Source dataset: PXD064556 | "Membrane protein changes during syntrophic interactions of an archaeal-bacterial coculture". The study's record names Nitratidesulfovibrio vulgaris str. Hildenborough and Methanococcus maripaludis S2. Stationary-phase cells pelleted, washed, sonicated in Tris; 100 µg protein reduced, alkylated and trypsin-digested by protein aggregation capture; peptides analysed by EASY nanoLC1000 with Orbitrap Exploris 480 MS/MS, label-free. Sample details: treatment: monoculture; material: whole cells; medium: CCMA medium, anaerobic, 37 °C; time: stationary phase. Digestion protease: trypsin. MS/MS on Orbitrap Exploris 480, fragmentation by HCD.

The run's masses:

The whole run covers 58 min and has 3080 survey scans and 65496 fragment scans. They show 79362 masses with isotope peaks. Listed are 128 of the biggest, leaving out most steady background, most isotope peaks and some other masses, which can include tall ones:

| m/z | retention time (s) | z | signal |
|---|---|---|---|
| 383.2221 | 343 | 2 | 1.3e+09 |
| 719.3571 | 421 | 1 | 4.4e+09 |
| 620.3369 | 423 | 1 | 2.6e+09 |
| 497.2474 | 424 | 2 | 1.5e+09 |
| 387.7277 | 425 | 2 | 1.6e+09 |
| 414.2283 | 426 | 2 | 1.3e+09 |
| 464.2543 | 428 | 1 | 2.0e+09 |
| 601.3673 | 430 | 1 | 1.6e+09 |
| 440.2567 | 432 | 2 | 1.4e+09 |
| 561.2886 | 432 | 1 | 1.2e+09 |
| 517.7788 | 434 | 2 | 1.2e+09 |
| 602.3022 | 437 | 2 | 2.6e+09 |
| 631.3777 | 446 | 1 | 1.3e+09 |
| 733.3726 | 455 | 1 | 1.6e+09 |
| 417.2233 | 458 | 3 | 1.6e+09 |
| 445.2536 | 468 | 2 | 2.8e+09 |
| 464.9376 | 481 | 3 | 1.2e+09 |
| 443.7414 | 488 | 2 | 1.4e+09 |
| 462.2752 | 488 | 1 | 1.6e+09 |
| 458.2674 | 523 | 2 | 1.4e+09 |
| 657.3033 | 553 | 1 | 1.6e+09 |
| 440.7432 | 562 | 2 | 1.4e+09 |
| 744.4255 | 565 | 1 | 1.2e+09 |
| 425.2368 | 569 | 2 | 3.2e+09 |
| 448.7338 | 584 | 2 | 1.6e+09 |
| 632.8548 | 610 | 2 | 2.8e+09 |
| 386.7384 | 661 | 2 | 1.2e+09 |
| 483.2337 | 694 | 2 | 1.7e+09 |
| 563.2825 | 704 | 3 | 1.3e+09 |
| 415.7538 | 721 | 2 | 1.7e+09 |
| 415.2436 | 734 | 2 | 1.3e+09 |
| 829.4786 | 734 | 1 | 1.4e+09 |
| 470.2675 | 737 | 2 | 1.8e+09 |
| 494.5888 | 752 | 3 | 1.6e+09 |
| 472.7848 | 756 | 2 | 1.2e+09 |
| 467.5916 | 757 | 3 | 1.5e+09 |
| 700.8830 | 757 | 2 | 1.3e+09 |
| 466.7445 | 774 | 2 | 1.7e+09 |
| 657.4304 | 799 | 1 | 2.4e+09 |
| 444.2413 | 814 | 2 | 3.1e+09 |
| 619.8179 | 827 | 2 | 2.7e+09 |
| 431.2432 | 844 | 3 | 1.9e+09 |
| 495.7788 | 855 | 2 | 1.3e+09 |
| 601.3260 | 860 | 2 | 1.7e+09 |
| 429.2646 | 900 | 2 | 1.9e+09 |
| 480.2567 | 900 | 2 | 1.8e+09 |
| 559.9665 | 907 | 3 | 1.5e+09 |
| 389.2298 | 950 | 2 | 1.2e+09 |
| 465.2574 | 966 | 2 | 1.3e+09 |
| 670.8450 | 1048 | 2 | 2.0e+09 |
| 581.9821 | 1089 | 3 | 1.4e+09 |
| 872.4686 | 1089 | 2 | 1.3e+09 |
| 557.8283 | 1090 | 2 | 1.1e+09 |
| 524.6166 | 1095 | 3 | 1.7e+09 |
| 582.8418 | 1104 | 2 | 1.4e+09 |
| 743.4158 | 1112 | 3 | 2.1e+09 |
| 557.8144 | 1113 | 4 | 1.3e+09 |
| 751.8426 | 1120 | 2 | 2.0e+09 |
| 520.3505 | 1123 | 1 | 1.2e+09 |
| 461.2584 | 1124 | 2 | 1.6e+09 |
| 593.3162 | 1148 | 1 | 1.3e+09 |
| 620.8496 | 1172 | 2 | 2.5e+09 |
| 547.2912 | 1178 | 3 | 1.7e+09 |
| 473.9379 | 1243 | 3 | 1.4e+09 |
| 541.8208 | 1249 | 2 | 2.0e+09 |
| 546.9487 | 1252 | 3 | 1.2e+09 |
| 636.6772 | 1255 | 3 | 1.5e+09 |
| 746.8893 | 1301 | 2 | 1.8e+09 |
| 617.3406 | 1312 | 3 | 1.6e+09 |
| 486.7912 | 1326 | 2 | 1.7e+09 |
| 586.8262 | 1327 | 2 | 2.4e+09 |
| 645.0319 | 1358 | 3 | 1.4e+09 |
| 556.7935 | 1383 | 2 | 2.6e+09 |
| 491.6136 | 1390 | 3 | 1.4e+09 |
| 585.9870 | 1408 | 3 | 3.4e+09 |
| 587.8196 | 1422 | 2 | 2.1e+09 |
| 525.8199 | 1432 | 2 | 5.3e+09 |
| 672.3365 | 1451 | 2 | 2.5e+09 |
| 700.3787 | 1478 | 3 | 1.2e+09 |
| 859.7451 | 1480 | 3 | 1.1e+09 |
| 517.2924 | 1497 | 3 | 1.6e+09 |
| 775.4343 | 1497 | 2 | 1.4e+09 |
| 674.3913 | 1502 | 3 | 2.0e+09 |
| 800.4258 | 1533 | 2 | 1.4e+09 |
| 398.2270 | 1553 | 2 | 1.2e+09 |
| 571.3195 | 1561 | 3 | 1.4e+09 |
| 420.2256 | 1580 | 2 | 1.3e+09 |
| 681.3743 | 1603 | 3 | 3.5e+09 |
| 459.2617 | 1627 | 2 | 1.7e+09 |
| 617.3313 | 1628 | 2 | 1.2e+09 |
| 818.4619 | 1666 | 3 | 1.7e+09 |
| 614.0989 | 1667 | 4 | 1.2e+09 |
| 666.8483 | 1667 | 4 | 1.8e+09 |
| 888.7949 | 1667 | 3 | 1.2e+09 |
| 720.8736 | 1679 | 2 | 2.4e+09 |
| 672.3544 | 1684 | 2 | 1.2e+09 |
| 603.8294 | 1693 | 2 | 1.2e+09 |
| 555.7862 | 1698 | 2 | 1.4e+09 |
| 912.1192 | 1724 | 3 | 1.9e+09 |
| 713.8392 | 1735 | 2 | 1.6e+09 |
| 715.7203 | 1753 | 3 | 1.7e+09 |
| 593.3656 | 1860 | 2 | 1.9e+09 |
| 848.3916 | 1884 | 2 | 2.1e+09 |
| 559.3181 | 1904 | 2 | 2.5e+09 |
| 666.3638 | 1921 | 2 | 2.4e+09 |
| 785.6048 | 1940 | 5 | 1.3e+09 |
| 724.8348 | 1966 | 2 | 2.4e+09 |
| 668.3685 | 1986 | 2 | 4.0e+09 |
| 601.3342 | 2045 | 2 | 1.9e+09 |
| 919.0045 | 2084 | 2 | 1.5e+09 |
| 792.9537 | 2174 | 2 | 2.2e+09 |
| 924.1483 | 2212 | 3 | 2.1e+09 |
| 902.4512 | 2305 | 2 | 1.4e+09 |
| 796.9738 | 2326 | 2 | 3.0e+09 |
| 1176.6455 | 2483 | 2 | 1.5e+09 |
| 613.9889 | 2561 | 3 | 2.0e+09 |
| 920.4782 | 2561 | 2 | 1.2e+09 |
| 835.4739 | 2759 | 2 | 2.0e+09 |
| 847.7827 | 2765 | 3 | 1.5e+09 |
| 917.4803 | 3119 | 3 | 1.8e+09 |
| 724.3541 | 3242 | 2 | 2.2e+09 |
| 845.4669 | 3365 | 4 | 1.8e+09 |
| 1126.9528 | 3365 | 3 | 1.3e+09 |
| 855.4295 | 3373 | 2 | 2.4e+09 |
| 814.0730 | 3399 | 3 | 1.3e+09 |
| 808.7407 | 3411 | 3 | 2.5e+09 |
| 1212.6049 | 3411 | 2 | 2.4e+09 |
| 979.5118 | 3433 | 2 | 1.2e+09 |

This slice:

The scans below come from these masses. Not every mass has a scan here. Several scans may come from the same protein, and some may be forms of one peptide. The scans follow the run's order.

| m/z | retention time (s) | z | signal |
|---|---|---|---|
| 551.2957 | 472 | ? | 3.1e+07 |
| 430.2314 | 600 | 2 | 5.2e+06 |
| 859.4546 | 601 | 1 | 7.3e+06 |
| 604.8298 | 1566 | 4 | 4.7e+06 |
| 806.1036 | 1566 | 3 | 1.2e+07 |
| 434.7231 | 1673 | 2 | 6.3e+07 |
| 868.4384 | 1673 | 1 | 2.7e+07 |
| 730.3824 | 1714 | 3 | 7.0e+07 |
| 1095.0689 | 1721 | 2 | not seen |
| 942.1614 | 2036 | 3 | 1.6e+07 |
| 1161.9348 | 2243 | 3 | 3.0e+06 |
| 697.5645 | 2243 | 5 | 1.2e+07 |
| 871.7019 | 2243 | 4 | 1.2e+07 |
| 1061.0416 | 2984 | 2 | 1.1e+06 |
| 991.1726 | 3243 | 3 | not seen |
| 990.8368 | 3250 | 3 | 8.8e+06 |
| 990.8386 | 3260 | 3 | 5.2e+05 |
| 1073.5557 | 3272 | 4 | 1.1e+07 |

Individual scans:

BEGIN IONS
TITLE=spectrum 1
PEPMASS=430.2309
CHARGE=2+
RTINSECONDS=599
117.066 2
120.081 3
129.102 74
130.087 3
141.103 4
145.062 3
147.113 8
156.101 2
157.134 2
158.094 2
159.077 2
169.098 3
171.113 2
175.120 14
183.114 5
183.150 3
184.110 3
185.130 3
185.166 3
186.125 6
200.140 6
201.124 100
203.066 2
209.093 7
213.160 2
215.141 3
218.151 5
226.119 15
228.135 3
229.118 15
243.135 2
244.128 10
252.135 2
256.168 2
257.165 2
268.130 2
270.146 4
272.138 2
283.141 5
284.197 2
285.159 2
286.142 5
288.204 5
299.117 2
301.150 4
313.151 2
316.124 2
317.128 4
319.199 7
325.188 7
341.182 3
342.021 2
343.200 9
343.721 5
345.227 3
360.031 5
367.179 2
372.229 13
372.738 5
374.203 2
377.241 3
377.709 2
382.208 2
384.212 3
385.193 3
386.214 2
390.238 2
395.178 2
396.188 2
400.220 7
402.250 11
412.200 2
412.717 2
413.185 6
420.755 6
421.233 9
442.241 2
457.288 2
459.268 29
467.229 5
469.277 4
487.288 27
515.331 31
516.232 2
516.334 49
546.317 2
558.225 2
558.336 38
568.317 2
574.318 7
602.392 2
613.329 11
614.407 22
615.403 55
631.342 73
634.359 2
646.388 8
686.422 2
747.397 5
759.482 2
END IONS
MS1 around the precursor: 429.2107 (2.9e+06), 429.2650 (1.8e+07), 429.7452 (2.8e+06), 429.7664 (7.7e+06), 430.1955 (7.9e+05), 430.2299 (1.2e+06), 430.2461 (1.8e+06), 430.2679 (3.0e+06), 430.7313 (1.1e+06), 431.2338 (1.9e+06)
Assigned peaks: 147.113 is y1, 218.151 is y2, 319.199 is y3, 390.238 is y4, 487.288 is y5, 574.318 is y6, 631.342 is y7, 229.118 is b2, 286.142 is b3, 129.102 is y1-18, 130.087 is y1-17, 200.140 is y2-18, 372.229 is y4-18, 469.277 is y5-18, 613.329 is y7-18, 268.130 is b3-18, 201.124 is a2, 226.119 is int ATA-18, 244.128 is int ATA, 252.135 is int PAT-18, 270.146 is int PAT, 313.151 is int GSPA, 341.182 is int PATA
Candidate sequences: {"DLGSPATAK": "confident"}

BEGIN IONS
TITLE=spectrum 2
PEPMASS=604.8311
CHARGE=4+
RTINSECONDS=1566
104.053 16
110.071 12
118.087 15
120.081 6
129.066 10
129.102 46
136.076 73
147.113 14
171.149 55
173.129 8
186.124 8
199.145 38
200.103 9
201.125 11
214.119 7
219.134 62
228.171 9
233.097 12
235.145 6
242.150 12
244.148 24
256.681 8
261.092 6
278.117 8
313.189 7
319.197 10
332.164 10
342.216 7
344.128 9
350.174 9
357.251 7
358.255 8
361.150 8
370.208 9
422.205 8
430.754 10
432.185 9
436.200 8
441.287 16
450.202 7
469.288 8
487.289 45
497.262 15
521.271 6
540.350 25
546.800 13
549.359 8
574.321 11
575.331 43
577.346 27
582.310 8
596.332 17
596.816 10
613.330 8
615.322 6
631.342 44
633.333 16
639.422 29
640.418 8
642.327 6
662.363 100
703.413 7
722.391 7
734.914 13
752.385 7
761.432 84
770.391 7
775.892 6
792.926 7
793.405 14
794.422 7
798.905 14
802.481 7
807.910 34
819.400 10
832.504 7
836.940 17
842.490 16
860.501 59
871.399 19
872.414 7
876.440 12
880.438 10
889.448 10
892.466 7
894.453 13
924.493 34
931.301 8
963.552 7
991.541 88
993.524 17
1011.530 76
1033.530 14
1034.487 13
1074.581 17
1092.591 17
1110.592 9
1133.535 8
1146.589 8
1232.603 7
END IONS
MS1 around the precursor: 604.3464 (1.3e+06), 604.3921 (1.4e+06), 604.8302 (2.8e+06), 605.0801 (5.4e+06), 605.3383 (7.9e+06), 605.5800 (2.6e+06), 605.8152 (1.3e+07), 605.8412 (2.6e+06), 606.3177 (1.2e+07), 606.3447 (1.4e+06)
Against scan 1, this peptide measures about 1556.85 Da heavier. Shared peaks include scan 1's y1, y3, y5, y6 and y7.
Assigned peaks: 147.113 is y1, 319.197 is y3, 487.289 is y5, 244.148 is y5^2+, 574.321 is y6, 631.342 is y7, 1033.530 is y11, 1146.589 is y12, 642.327 is y13^2+, 807.910 is y16^2+, 889.448 is y17^2+, 228.171 is b2, 342.216 is b3, 441.287 is b4, 540.350 is b5, 639.422 is b6, 802.481 is b7, 836.940 is b15^2+, 129.102 is y1-18, 201.125 is y2-17, 235.145 is y5-18^2+, 613.330 is y7-18, 633.333 is y13-18^2+, 798.905 is y16-18^2+, 880.438 is y17-18^2+, 313.189 is int NVV, 332.164 is int PYA, 110.071 is imm. H, 136.076 is imm. Y
Candidate sequences: {"VKNVVVYPYAHLSSDLGSPATAK": "confident"}
Another precursor seems to contribute: AGASYVSPFVGR [z=2] - 129.066 is b2, 200.103 is b3, 450.202 is b5, 575.331 is y5, 662.363 is y6, 761.432 is y7, 924.493 is y8, 1011.530 is y9

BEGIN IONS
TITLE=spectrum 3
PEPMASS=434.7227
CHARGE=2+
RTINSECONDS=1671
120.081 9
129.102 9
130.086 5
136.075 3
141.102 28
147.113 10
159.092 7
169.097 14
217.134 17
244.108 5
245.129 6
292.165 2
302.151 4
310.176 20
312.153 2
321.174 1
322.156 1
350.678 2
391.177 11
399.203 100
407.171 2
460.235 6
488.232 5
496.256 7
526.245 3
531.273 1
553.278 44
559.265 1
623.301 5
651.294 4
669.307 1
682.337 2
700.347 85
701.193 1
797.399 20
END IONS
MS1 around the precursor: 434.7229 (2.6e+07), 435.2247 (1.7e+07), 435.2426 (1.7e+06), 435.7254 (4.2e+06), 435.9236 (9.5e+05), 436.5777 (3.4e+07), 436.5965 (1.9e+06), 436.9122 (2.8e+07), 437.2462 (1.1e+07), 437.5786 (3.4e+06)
Assigned peaks: 147.113 is y1, 310.176 is y2, 496.256 is y3, 553.278 is y4, 700.347 is y5, 350.678 is y5^2+, 797.399 is y6, 399.203 is y6^2+, 169.097 is b2, 559.265 is b5, 129.102 is y1-18, 130.086 is y1-17, 292.165 is y2-18, 141.102 is a2, 531.273 is a5, 217.134 is int PF-28, 244.108 is int GW, 245.129 is int PF, 302.151 is int PFG, 391.177 is int FGW, 407.171 is int GWY, 488.232 is int PFGW, 651.294 is int PFGWY, 120.081 is imm. F, 136.075 is imm. Y, 159.092 is imm. W
Candidate sequences: {"APFGWYK": "confident"}

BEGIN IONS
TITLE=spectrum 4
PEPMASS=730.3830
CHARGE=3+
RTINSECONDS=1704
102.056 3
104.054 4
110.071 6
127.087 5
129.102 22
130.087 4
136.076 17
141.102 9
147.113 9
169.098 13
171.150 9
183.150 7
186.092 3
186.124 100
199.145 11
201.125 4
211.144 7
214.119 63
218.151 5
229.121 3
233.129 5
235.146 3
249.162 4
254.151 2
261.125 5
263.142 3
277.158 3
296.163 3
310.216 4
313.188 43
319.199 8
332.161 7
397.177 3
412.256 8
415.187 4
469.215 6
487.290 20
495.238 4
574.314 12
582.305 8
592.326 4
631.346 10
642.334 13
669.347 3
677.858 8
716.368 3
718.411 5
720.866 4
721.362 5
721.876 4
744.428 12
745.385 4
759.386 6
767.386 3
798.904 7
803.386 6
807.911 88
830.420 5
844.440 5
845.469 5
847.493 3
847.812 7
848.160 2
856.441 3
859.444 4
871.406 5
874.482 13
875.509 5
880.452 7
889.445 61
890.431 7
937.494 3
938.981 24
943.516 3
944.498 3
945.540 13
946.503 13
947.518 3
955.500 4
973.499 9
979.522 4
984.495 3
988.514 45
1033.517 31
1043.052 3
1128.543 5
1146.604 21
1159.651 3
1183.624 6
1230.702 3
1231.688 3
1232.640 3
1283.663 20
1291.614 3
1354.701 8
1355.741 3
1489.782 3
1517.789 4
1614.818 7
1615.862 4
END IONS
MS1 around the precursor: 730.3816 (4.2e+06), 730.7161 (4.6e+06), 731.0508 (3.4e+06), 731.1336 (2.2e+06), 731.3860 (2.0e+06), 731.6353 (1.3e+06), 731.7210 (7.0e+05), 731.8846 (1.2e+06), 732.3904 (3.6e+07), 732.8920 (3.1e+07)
Against scan 2, this peptide measures about 227.17 Da lighter. The peaks in common include that scan's y3, y5, y7, y11, y12, y13^2+, y16^2+ and y17^2+. Shifted by that mass: scan 2's b4 to 214.119 (b2 here), b5 to 313.188 (b3 here), b6 to 412.256 (b4 here).
Assigned peaks: 147.113 is y1, 218.151 is y2, 319.199 is y3, 487.290 is y5, 631.346 is y7, 744.428 is y8, 1033.517 is y11, 1146.604 is y12, 1283.663 is y13, 642.334 is y13^2+, 1354.701 is y14, 677.858 is y14^2+, 759.386 is y15^2+, 1614.818 is y16, 807.911 is y16^2+, 889.445 is y17^2+, 938.981 is y18^2+, 988.514 is y19^2+, 214.119 is b2, 313.188 is b3, 412.256 is b4, 129.102 is y1-18, 130.087 is y1-17, 201.125 is y2-17, 669.347 is y14-17^2+, 798.904 is y16-18^2+, 296.163 is b3-17, 186.124 is a2, 141.102 is int PA-28, 169.098 is int PA, 171.150 is int VV-28, 199.145 is int VV, 229.121 is int DL, 233.129 is int YP-28, 235.146 is int VY-28, 261.125 is int YP, 263.142 is int VY, 332.161 is int PYA, 582.305 is int PYAHL, 110.071 is imm. H, 136.076 is imm. Y
Candidate sequences: {"NVVVYPYAHLSSDLGSPATAK": "confident"}

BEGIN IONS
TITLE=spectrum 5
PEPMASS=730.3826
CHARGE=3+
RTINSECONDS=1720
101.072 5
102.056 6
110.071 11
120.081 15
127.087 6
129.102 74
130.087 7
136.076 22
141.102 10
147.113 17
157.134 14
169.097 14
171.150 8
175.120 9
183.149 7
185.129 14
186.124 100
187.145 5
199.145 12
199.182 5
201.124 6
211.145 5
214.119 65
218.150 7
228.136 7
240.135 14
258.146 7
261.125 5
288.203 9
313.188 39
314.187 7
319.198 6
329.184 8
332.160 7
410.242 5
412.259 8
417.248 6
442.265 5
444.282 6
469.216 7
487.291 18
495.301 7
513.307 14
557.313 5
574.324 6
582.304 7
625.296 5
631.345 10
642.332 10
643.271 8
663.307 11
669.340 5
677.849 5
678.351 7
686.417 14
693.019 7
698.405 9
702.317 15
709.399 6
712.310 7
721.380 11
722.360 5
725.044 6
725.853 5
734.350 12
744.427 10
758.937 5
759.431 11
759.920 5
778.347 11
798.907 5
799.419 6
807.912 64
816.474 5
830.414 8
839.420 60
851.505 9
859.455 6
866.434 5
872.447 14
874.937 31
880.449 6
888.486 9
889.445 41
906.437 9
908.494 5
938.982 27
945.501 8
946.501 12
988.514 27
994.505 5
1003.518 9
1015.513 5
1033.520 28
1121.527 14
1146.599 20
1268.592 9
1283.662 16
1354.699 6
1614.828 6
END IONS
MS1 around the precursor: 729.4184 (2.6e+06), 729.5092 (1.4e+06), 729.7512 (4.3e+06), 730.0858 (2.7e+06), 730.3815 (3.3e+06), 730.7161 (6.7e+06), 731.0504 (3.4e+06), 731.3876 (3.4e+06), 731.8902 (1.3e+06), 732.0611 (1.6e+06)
The same precursor as scan 4 and at about the same time. The peaks in common include that scan's y13^2+, y14, y14^2+, y16, y16^2+, y17^2+, y18^2+ and y19^2+.
Assigned peaks: 147.113 is y1, 218.150 is y2, 319.198 is y3, 487.291 is y5, 574.324 is y6, 631.345 is y7, 744.427 is y8, 859.455 is y9, 1033.520 is y11, 1146.599 is y12, 1283.662 is y13, 642.332 is y13^2+, 1354.699 is y14, 677.849 is y14^2+, 1614.828 is y16, 807.912 is y16^2+, 889.445 is y17^2+, 938.982 is y18^2+, 988.514 is y19^2+, 214.119 is b2, 313.188 is b3, 412.259 is b4, 129.102 is y1-18, 130.087 is y1-17, 201.124 is y2-17, 1015.513 is y11-18, 669.340 is y14-17^2+, 798.907 is y16-18^2+, 557.313 is b5-18, 186.124 is a2, 141.102 is int PA-28, 169.097 is int PA, 171.150 is int VV-28, 199.145 is int VV, 240.135 is int LGS-18, 258.146 is int LGS, 261.125 is int YP, 332.160 is int PYA, 582.304 is int PYAHL, 110.071 is imm. H, 136.076 is imm. Y, 678.351 is y14^2+ 13C
Candidate sequences: {"NVVVYPYAHLSSDLGSPATAK": "confident"}

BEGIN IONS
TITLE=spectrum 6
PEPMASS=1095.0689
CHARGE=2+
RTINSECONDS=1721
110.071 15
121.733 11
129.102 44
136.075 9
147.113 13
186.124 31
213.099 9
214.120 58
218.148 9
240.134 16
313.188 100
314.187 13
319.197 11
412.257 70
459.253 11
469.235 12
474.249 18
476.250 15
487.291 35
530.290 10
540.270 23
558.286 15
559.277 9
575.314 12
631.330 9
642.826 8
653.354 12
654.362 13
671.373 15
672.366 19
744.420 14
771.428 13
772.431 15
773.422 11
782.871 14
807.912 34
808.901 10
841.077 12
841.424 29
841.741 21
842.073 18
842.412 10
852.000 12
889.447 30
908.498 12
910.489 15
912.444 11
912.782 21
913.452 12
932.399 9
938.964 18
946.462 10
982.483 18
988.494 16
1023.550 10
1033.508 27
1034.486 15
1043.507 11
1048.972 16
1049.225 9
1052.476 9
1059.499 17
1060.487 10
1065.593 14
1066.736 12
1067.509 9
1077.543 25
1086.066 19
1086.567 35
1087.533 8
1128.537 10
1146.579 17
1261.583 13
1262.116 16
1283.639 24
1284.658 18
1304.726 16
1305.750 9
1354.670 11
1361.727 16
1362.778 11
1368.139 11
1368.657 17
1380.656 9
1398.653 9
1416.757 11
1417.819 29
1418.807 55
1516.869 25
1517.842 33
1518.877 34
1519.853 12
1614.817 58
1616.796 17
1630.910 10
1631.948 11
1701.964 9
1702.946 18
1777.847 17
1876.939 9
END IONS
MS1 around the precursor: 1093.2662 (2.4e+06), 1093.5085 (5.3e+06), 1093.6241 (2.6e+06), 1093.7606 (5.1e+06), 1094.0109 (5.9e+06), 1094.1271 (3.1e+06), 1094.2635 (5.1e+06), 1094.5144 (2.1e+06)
Same neutral mass as scan 5, at another charge and at about the same time. The peaks in common include scan 5's y12, y13, y14, y16, y16^2+, y17^2+, y18^2+ and y19^2+.
Assigned peaks: 147.113 is y1, 218.148 is y2, 319.197 is y3, 487.291 is y5, 631.330 is y7, 744.420 is y8, 946.462 is y10, 1033.508 is y11, 1146.579 is y12, 1283.639 is y13, 1354.670 is y14, 1614.817 is y16, 807.912 is y16^2+, 1777.847 is y17, 889.447 is y17^2+, 1876.939 is y18, 938.964 is y18^2+, 988.494 is y19^2+, 214.120 is b2, 313.188 is b3, 412.257 is b4, 575.314 is b5, 672.366 is b6, 1043.507 is b9, 129.102 is y1-18, 841.424 is y9-18, 842.412 is y9-17, 558.286 is b5-17, 654.362 is b6-18, 186.124 is a2, 1086.066 is precursor-18^2+, 1086.567 is precursor-17^2+, 459.253 is int VVYP, 110.071 is imm. H, 136.075 is imm. Y
Candidate sequences: {"NVVVYPYAHLSSDLGSPATAK": "confident"}

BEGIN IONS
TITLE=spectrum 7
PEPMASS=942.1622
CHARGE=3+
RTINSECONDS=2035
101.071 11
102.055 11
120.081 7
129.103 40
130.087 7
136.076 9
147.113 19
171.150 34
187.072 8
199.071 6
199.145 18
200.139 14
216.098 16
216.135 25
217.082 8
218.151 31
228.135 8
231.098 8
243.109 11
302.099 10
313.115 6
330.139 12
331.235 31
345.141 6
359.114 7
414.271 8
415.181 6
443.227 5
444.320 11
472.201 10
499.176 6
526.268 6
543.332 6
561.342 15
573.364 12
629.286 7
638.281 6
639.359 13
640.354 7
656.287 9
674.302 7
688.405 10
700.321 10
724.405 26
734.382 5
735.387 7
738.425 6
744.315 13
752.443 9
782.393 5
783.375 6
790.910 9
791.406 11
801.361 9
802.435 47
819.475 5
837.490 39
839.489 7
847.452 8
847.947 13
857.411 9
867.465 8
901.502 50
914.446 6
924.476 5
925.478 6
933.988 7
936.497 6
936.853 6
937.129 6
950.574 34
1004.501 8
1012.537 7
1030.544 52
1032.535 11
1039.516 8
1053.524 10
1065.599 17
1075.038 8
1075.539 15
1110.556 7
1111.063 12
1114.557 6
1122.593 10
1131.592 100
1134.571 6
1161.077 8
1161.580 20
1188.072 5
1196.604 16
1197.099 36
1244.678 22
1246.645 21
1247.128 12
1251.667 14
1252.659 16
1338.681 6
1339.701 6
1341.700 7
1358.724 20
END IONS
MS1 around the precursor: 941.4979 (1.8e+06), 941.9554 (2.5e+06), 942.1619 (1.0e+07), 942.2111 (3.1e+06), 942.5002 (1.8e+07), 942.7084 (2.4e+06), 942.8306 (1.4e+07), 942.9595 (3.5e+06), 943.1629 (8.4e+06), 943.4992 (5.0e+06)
Assigned peaks: 147.113 is y1, 218.151 is y2, 331.235 is y3, 444.320 is y4, 573.364 is y5, 802.435 is y7, 901.502 is y8, 1030.544 is y9, 1131.592 is y10, 1244.678 is y11, 1358.724 is y12, 199.145 is b2, 414.271 is b4, 561.342 is b5, 724.405 is b6, 837.490 is b7, 950.574 is b8, 1065.599 is b9, 1251.667 is b11, 790.910 is b14^2+, 847.452 is b15^2+, 129.103 is y1-18, 130.087 is y1-17, 200.139 is y2-18, 1012.537 is y9-18, 1114.557 is y10-17, 1341.700 is y12-17, 735.387 is y13-17^2+, 1197.099 is y21-18^2+, 543.332 is b5-18, 819.475 is b7-18, 782.393 is b14-17^2+, 171.150 is a2, 187.072 is int GE, 199.071 is int ES-18, 216.098 is int SQ, 216.135 is int SK, 217.082 is int ES, 228.135 is int NL, 231.098 is int TE, 243.109 is int QN, 302.099 is int DGE, 345.141 is int ESQ, 415.181 is int IDGE, 443.227 is int SQNL, 526.268 is int SKFY, 101.071 is imm. Q, 102.055 is imm. E, 120.081 is imm. F, 136.076 is imm. Y, 791.406 is b14^2+ 13C, 847.947 is b15^2+ 13C
Candidate sequences: {"VVSKFYIIDGESQNLTEVNDEIIAK": "confident"}

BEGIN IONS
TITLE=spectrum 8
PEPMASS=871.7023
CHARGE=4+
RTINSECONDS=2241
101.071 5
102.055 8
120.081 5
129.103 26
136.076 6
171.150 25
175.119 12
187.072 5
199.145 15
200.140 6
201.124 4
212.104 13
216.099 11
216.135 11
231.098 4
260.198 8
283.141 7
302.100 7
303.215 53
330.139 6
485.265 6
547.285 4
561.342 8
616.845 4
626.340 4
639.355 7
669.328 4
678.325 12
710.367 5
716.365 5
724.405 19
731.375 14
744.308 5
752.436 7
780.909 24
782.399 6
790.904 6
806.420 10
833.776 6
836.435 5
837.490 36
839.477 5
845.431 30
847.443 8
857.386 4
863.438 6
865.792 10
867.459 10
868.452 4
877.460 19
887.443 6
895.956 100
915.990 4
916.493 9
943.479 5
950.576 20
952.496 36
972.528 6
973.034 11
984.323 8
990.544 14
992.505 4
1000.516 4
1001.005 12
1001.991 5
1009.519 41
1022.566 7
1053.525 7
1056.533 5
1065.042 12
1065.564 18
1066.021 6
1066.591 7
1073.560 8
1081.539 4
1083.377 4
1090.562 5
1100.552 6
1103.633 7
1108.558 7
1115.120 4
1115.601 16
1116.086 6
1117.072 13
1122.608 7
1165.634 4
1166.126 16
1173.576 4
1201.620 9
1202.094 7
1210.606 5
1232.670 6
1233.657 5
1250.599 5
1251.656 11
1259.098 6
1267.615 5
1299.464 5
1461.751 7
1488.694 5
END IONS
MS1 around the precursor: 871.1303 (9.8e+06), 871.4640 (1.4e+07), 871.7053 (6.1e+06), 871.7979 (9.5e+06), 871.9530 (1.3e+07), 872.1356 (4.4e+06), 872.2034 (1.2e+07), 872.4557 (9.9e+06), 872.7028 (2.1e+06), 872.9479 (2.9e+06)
Compared with scan 7, the neutral mass is about 659.32 Da heavier. The peaks in common include scan 7's b2, b5, b6, b7, b8, b11, b14^2+ and b15^2+. Shifted by that mass: that scan's y1 to 806.420 (y6 here), y2 to 877.460 (y7 here), y3 to 990.544 (y8 here), y4 to 1103.633 (y9 here), y5 to 1232.670 (y10 here).
Assigned peaks: 175.119 is y1, 303.215 is y2, 547.285 is y4, 678.325 is y5, 806.420 is y6, 877.460 is y7, 990.544 is y8, 1103.633 is y9, 1232.670 is y10, 616.845 is y10^2+, 1461.751 is y12, 731.375 is y12^2+, 780.909 is y13^2+, 845.431 is y14^2+, 895.956 is y15^2+, 952.496 is y16^2+, 1009.519 is y17^2+, 1117.072 is y19^2+, 1267.615 is y22^2+, 199.145 is b2, 561.342 is b5, 724.405 is b6, 837.490 is b7, 950.576 is b8, 1251.656 is b11, 626.340 is b11^2+, 790.904 is b14^2+, 847.443 is b15^2+, 972.528 is y8-18, 887.443 is y15-17^2+, 1000.516 is y17-18^2+, 1001.005 is y17-17^2+, 1065.042 is y18-17^2+, 1108.558 is y19-17^2+, 1259.098 is y22-17^2+, 1233.657 is b11-18, 171.150 is a2, 187.072 is int GE, 200.140 is int AK, 216.099 is int SQ, 216.135 is int SK, 231.098 is int TE, 302.100 is int DGE, 330.139 is int SQN, 101.071 is imm. Q, 102.055 is imm. E, 120.081 is imm. F, 136.076 is imm. Y
Candidate sequences: {"VVSKFYIIDGESQNLTEVNDEIIAKMEDKR": "confident"}

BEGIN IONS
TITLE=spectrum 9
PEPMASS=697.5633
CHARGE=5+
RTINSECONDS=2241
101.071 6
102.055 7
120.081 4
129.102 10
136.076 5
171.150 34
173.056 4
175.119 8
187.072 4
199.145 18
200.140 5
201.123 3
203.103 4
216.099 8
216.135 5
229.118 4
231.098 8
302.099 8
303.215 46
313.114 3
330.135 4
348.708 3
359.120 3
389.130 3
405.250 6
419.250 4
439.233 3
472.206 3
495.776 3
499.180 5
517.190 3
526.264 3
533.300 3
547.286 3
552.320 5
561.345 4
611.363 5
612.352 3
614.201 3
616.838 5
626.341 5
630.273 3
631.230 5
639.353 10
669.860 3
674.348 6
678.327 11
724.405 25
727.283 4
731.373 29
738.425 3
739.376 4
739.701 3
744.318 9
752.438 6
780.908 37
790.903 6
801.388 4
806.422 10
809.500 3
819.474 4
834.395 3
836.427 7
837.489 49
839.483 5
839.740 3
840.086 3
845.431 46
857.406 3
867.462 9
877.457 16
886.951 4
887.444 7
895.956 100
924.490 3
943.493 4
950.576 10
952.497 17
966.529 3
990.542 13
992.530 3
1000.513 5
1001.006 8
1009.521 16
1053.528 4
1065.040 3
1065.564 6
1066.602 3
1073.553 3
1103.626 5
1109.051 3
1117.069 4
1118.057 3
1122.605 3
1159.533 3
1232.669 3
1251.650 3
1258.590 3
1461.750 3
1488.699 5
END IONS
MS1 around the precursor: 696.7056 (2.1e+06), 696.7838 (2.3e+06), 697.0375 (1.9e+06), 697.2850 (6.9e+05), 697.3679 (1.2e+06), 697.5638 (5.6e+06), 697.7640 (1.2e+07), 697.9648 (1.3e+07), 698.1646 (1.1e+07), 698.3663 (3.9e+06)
Same neutral mass as scan 8, in a different charge state and at about the same time. Shared peaks include scan 8's y12, y12^2+, y13^2+, y14^2+, y15^2+, y16^2+, y17^2+ and y19^2+.
Assigned peaks: 175.119 is y1, 303.215 is y2, 547.286 is y4, 678.327 is y5, 806.422 is y6, 877.457 is y7, 439.233 is y7^2+, 990.542 is y8, 495.776 is y8^2+, 1103.626 is y9, 552.320 is y9^2+, 1232.669 is y10, 616.838 is y10^2+, 674.348 is y11^2+, 1461.750 is y12, 731.373 is y12^2+, 780.908 is y13^2+, 845.431 is y14^2+, 895.956 is y15^2+, 952.497 is y16^2+, 1009.521 is y17^2+, 1073.553 is y18^2+, 1117.069 is y19^2+, 199.145 is b2, 561.345 is b5, 724.405 is b6, 837.489 is b7, 419.250 is b7^2+, 950.576 is b8, 533.300 is b9^2+, 626.341 is b11^2+, 669.860 is b12^2+, 790.903 is b14^2+, 836.427 is y14-18^2+, 886.951 is y15-18^2+, 887.444 is y15-17^2+, 943.493 is y16-18^2+, 1000.513 is y17-18^2+, 1001.006 is y17-17^2+, 1065.040 is y18-17^2+, 819.474 is b7-18, 1118.057 is b20-17^2+, 171.150 is a2, 809.500 is a7, 173.056 is int DG, 187.072 is int GE, 200.140 is int AK, 201.123 is int ID-28, 203.103 is int TE-28, 216.099 is int SQ, 216.135 is int SK, 229.118 is int ID, 231.098 is int TE, 302.099 is int DGE, 359.120 is int NDE, 389.130 is int DGES, 472.206 is int NDEI, 526.264 is int SKFY, 101.071 is imm. Q, 102.055 is imm. E, 120.081 is imm. F, 136.076 is imm. Y
Candidate sequences: {"VVSKFYIIDGESQNLTEVNDEIIAKMEDKR": "confident"}

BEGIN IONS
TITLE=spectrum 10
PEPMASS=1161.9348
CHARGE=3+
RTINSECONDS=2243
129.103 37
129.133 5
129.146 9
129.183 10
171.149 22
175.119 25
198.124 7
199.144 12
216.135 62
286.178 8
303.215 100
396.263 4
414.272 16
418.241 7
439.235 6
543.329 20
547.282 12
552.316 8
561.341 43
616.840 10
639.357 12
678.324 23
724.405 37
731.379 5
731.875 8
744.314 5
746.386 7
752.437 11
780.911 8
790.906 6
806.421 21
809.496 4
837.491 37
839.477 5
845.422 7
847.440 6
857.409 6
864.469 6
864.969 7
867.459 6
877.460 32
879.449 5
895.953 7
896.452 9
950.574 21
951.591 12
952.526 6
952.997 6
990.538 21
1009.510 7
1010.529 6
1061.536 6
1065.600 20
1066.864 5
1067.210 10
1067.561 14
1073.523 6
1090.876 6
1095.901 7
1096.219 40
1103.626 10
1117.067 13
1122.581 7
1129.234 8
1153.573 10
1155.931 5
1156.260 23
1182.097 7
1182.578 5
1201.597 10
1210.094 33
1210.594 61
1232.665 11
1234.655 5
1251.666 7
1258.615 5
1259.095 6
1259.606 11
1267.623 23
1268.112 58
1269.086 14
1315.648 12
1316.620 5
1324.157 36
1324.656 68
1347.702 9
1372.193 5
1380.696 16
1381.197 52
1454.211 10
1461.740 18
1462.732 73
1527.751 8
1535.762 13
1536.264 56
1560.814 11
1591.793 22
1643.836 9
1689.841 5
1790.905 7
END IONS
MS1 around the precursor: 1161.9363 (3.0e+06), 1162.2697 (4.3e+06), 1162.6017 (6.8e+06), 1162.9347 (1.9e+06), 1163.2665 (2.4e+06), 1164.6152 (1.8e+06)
Same neutral mass as scan 9, in a different charge state and at about the same time. Shared peaks include that scan's y10^2+, y12, y12^2+, y13^2+, y14^2+, y15^2+, y17^2+ and y19^2+.
Assigned peaks: 175.119 is y1, 303.215 is y2, 418.241 is y3, 547.282 is y4, 678.324 is y5, 806.421 is y6, 877.460 is y7, 439.235 is y7^2+, 990.538 is y8, 1103.626 is y9, 552.316 is y9^2+, 1232.665 is y10, 616.840 is y10^2+, 1347.702 is y11, 1461.740 is y12, 731.379 is y12^2+, 1560.814 is y13, 780.911 is y13^2+, 1689.841 is y14, 845.422 is y14^2+, 1790.905 is y15, 895.953 is y15^2+, 1009.510 is y17^2+, 1117.067 is y19^2+, 1210.094 is y21^2+, 1267.623 is y22^2+, 1324.157 is y23^2+, 1380.696 is y24^2+, 1535.762 is y26^2+, 199.144 is b2, 286.178 is b3, 414.272 is b4, 561.341 is b5, 724.405 is b6, 837.491 is b7, 950.574 is b8, 1065.600 is b9, 1251.666 is b11, 790.906 is b14^2+, 847.440 is b15^2+, 1201.597 is y21-17^2+, 1258.615 is y22-18^2+, 1259.095 is y22-17^2+, 1315.648 is y23-17^2+, 1372.193 is y24-17^2+, 396.263 is b4-18, 543.329 is b5-18, 1234.655 is b11-17, 1182.578 is b21-17^2+, 171.149 is a2, 809.496 is a7, 1155.931 is precursor-18^3+, 1156.260 is precursor-17^3+, 198.124 is int SK-18, 216.135 is int SK, 731.875 is y12^2+ 13C, 896.452 is y15^2+ 13C, 1210.594 is y21^2+ 13C, 1259.606 is y22-17^2+ 13C, 1324.656 is y23^2+ 13C
Candidate sequences: {"VVSKFYIIDGESQNLTEVNDEIIAKMEDKR": "confident"}

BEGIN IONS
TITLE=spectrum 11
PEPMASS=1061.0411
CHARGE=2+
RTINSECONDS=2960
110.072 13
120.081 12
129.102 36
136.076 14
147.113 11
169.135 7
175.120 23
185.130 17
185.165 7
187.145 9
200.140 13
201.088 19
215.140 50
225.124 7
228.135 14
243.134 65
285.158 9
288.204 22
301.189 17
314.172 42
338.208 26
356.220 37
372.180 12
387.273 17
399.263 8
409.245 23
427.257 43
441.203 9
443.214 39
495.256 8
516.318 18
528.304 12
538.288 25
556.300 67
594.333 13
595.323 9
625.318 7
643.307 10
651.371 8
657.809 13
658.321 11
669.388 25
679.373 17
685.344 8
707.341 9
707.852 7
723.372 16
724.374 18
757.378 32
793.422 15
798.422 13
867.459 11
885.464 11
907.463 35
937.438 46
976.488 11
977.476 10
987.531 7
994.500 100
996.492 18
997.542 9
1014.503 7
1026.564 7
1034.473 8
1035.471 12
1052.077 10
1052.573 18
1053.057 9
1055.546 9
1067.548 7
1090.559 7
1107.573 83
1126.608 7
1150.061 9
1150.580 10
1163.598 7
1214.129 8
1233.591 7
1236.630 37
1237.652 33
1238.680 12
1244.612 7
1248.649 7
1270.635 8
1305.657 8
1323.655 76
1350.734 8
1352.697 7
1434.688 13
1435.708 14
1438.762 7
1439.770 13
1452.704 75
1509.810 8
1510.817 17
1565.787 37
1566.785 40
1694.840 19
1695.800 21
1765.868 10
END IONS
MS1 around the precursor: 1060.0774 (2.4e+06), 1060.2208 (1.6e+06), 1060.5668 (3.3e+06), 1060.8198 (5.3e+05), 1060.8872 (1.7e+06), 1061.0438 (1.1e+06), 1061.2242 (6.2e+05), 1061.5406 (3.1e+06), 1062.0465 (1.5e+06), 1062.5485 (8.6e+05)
Assigned peaks: 175.120 is y1, 288.204 is y2, 387.273 is y3, 516.318 is y4, 679.373 is y5, 793.422 is y6, 907.463 is y7, 994.500 is y8, 1107.573 is y9, 1236.630 is y10, 1323.655 is y11, 1452.704 is y12, 1565.787 is y13, 1694.840 is y14, 1765.868 is y15, 243.134 is b2, 356.220 is b3, 427.257 is b4, 556.300 is b5, 669.388 is b6, 798.422 is b7, 885.464 is b8, 1014.503 is b9, 976.488 is y8-18, 977.476 is y8-17, 1090.559 is y9-17, 1305.657 is y11-18, 1434.688 is y12-18, 225.124 is b2-18, 338.208 is b3-18, 409.245 is b4-18, 538.288 is b5-18, 651.371 is b6-18, 867.459 is b8-18, 996.492 is b9-18, 215.140 is a2, 399.263 is a4, 528.304 is a5, 185.130 is int LA, 201.088 is int AE, 314.172 is int LAE, 372.180 is int EIE, 443.214 is int AEIE, 136.076 is imm. Y, 1566.785 is y13 13C
Candidate sequences: {"EILAEIESELSNNYEVLR": "confident"}

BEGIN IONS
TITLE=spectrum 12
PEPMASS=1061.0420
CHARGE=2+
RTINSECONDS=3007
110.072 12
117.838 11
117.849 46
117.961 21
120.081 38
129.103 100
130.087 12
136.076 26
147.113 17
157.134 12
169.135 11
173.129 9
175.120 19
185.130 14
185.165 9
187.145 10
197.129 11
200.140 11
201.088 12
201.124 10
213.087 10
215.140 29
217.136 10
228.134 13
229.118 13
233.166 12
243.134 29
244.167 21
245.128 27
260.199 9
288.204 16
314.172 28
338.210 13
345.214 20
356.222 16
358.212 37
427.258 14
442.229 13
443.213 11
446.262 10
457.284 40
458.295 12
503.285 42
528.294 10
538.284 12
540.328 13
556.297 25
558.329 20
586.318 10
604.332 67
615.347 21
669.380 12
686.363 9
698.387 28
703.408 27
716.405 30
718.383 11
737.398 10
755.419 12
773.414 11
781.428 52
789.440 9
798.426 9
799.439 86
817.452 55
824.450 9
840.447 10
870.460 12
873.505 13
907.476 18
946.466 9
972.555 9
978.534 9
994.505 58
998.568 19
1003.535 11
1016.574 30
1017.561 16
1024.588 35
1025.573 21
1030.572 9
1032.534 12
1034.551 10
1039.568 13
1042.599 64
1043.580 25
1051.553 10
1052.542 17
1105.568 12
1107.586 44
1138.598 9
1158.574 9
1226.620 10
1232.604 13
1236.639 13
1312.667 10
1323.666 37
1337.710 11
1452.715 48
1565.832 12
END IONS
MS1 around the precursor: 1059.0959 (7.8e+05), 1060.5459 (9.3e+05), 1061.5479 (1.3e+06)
The same precursor as scan 11. The peaks in common include that scan's y1, y2, y7, y8, y9, y10, y11 and y12.
Assigned peaks: 175.120 is y1, 288.204 is y2, 907.476 is y7, 994.505 is y8, 1107.586 is y9, 1236.639 is y10, 1323.666 is y11, 1452.715 is y12, 243.134 is b2, 356.222 is b3, 427.258 is b4, 556.297 is b5, 669.380 is b6, 798.426 is b7, 338.210 is b3-18, 538.284 is b5-18, 215.140 is a2, 1052.542 is precursor-17^2+, 314.172 is int LAE, 443.213 is int AEIE, 136.076 is imm. Y
Candidate sequences: {"EILAEIESELSNNYEVLR": "confident"}

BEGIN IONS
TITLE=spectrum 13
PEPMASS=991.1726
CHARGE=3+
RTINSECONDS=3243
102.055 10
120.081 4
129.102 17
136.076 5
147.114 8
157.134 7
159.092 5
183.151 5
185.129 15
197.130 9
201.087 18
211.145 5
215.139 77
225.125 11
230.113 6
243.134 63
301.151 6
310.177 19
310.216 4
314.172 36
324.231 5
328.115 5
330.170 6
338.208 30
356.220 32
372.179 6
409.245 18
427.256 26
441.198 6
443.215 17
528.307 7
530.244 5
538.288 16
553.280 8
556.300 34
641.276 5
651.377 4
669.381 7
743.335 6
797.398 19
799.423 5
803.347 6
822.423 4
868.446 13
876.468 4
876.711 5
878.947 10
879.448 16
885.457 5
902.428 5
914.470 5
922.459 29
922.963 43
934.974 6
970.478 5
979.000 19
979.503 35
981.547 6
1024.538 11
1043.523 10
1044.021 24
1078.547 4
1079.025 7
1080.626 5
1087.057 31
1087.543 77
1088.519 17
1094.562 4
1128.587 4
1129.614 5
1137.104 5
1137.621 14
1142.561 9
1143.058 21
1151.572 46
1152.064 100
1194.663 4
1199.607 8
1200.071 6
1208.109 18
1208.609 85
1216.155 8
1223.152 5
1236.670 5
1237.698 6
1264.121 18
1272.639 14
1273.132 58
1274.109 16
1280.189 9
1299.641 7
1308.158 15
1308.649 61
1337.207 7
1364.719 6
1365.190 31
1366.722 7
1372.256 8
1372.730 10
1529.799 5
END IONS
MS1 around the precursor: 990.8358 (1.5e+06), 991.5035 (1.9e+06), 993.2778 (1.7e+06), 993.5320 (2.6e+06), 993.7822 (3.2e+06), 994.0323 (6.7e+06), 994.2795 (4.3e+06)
Assigned peaks: none
Candidate sequences: unknown

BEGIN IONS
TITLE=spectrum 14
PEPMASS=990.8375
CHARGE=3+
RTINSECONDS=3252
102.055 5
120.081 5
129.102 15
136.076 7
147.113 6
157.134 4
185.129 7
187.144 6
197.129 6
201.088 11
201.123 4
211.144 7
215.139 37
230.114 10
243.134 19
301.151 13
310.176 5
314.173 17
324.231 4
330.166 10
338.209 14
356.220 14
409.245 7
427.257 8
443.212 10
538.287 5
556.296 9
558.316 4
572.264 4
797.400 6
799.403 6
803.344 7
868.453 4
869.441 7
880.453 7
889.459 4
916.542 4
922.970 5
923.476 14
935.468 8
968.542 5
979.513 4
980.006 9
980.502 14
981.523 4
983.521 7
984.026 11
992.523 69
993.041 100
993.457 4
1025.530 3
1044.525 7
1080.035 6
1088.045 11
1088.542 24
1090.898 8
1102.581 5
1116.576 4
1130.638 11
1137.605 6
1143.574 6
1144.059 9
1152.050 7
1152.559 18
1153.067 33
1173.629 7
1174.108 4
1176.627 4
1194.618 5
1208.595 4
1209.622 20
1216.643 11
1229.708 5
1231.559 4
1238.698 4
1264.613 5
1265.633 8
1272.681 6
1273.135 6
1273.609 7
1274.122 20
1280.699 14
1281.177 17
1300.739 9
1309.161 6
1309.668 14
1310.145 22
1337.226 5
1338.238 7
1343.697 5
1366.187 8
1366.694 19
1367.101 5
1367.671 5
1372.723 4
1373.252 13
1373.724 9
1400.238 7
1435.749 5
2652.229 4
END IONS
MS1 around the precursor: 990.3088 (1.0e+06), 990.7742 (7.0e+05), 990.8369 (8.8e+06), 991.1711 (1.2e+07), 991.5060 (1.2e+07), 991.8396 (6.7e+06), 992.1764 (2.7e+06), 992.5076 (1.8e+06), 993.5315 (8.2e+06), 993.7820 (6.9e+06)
Compared with scan 12, this peptide measures about 849.42 Da heavier. The peaks in common include scan 12's b2, b3, b4 and b5. Moved by the same mass: that scan's y2 to 1137.605 (y9 here).
Assigned peaks: 147.113 is y1, 310.176 is y2, 797.400 is y6, 1137.605 is y9, 243.134 is b2, 356.220 is b3, 427.257 is b4, 556.296 is b5, 1209.622 is b21^2+, 129.102 is y1-18, 338.209 is b3-18, 409.245 is b4-18, 538.287 is b5-18, 102.055 is a1, 215.139 is a2, 120.081 is imm. F, 136.076 is imm. Y
Candidate sequences: {"EILAEIESELSNNYEVLRAPFGWYK": "probable"}

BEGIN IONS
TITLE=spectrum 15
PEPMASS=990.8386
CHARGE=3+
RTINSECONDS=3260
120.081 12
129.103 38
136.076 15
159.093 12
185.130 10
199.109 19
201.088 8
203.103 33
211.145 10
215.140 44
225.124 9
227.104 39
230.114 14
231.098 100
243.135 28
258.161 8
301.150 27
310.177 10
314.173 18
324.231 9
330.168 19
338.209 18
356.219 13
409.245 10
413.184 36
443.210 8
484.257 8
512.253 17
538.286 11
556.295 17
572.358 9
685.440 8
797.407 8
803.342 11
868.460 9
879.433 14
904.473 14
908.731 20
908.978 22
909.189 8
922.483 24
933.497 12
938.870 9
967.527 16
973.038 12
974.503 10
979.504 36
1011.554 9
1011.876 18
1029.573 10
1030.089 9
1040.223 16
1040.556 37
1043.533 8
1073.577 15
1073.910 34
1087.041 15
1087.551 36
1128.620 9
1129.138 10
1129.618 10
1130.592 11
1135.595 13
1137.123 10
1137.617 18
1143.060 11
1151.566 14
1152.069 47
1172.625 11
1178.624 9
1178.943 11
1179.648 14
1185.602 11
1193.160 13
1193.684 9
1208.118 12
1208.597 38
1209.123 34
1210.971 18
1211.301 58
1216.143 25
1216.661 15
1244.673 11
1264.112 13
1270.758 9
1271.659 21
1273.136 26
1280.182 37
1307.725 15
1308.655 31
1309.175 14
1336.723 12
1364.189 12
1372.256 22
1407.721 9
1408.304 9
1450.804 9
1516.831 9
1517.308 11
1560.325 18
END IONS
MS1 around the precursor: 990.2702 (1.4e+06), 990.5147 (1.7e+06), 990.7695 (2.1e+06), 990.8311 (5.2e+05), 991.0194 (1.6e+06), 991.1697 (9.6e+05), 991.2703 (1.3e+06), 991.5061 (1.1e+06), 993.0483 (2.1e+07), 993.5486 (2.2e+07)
The same precursor as scan 14 and at about the same time. Recurring here: scan 14's b2, b3, b5, y2, y6 and y9.
Assigned peaks: 310.177 is y2, 797.407 is y6, 1137.617 is y9, 1043.533 is y17^2+, 1087.041 is y18^2+, 1151.566 is y19^2+, 1208.118 is y20^2+, 243.135 is b2, 356.219 is b3, 556.295 is b5, 1087.551 is b19^2+, 129.103 is y1-18, 1143.060 is y19-17^2+, 1264.112 is y21-17^2+, 225.124 is b2-18, 338.209 is b3-18, 409.245 is b4-18, 538.286 is b5-18, 215.140 is a2, 120.081 is imm. F, 136.076 is imm. Y, 159.093 is imm. W
Candidate sequences: {"EILAEIESELSNNYEVLRAPFGWYK": "probable"}

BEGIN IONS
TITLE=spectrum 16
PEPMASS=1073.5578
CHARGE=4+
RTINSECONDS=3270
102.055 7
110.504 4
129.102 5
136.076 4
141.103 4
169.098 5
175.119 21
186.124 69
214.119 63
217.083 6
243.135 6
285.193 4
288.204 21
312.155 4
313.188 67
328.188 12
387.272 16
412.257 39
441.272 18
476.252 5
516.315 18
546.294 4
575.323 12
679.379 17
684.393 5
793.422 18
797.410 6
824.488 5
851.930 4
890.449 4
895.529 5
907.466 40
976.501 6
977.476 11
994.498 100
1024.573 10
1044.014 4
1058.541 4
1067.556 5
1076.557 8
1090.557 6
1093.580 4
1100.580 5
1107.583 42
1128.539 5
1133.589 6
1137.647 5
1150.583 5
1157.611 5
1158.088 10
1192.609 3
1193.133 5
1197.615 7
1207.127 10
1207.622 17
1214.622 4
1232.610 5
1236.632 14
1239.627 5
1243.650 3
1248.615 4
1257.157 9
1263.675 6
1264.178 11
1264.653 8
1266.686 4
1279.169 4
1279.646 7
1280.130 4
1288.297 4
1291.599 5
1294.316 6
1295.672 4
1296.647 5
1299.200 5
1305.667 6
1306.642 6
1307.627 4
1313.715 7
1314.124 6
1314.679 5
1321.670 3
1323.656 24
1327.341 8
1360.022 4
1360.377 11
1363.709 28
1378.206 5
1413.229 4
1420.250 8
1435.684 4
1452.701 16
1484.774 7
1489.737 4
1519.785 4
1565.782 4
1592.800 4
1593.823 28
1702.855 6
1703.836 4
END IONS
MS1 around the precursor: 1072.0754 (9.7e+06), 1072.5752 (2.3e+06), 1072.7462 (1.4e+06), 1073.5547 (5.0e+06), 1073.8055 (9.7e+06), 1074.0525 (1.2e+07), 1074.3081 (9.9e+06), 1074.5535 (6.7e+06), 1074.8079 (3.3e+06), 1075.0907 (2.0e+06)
Against scan 4, the neutral mass is about 2102.07 Da heavier. Recurring here: that scan's b2, b3 and b4.
Assigned peaks: 175.119 is y1, 288.204 is y2, 387.272 is y3, 516.315 is y4, 679.379 is y5, 793.422 is y6, 907.466 is y7, 994.498 is y8, 1107.583 is y9, 1236.632 is y10, 1323.656 is y11, 1452.701 is y12, 1565.782 is y13, 1239.627 is y34^3+, 1360.022 is y37^3+, 214.119 is b2, 313.188 is b3, 412.257 is b4, 575.323 is b5, 1243.650 is b11, 1702.855 is b16, 851.930 is b16^2+, 1150.583 is b22^2+, 1207.127 is b23^2+, 1263.675 is b24^2+, 1363.709 is b26^2+, 1420.250 is b27^2+, 1484.774 is b28^2+, 1592.800 is b30^2+, 977.476 is y8-17, 1090.557 is y9-17, 1306.642 is y11-17, 1435.684 is y12-17, 1519.785 is b29-17^2+, 186.124 is a2, 285.193 is a3, 141.103 is int PA-28, 169.098 is int PA, 217.083 is int ES, 243.135 is int EI, 102.055 is imm. E, 136.076 is imm. Y, 1207.622 is b23^2+ 13C, 1264.178 is b24^2+ 13C
Candidate sequences: {"NVVVYPYAHLSSDLGSPATAKEILAEIESELSNNYEVLR": "confident"}
Another precursor seems to contribute: DIVLLPTFEVFVDLPSSQK [z=2] - 328.188 is b3, 441.272 is b4, 546.294 is y5, 1593.823 is y14

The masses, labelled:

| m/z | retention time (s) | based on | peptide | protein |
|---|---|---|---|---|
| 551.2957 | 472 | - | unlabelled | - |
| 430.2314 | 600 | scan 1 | DLGSPATAK | thrS |
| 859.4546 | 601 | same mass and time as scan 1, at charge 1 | DLGSPATAK | thrS |
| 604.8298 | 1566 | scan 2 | VKNVVVYPYAHLSSDLGSPATAK | thrS |
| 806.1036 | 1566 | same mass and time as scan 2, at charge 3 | VKNVVVYPYAHLSSDLGSPATAK | thrS |
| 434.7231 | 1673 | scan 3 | APFGWYK | thrS |
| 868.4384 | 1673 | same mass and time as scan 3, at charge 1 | APFGWYK | thrS |
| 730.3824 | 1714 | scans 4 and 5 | NVVVYPYAHLSSDLGSPATAK | thrS |
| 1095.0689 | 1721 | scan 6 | NVVVYPYAHLSSDLGSPATAK | thrS |
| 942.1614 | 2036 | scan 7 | VVSKFYIIDGESQNLTEVNDEIIAK | thrS |
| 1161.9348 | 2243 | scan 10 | VVSKFYIIDGESQNLTEVNDEIIAKMEDKR | thrS |
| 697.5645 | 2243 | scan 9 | VVSKFYIIDGESQNLTEVNDEIIAKMEDKR | thrS |
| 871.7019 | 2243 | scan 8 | VVSKFYIIDGESQNLTEVNDEIIAKMEDKR | thrS |
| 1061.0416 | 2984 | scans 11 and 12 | EILAEIESELSNNYEVLR | thrS |
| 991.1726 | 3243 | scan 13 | unlabelled | - |
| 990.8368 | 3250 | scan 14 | EILAEIESELSNNYEVLRAPFGWYK | thrS |
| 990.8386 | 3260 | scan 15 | EILAEIESELSNNYEVLRAPFGWYK | thrS |
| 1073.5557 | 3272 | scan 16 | NVVVYPYAHLSSDLGSPATAKEILAEIESELSNNYEVLR | thrS |

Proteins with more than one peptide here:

- Scans 1, 2, 3, 4, 5, 6, 7, 8, 9, 10, 11, 12, 14, 15 and 16: 9 peptides of Threonine--tRNA ligase (thrS, Q6M057). These scans cover residues 70-117 and 148-177 of its 622 residues.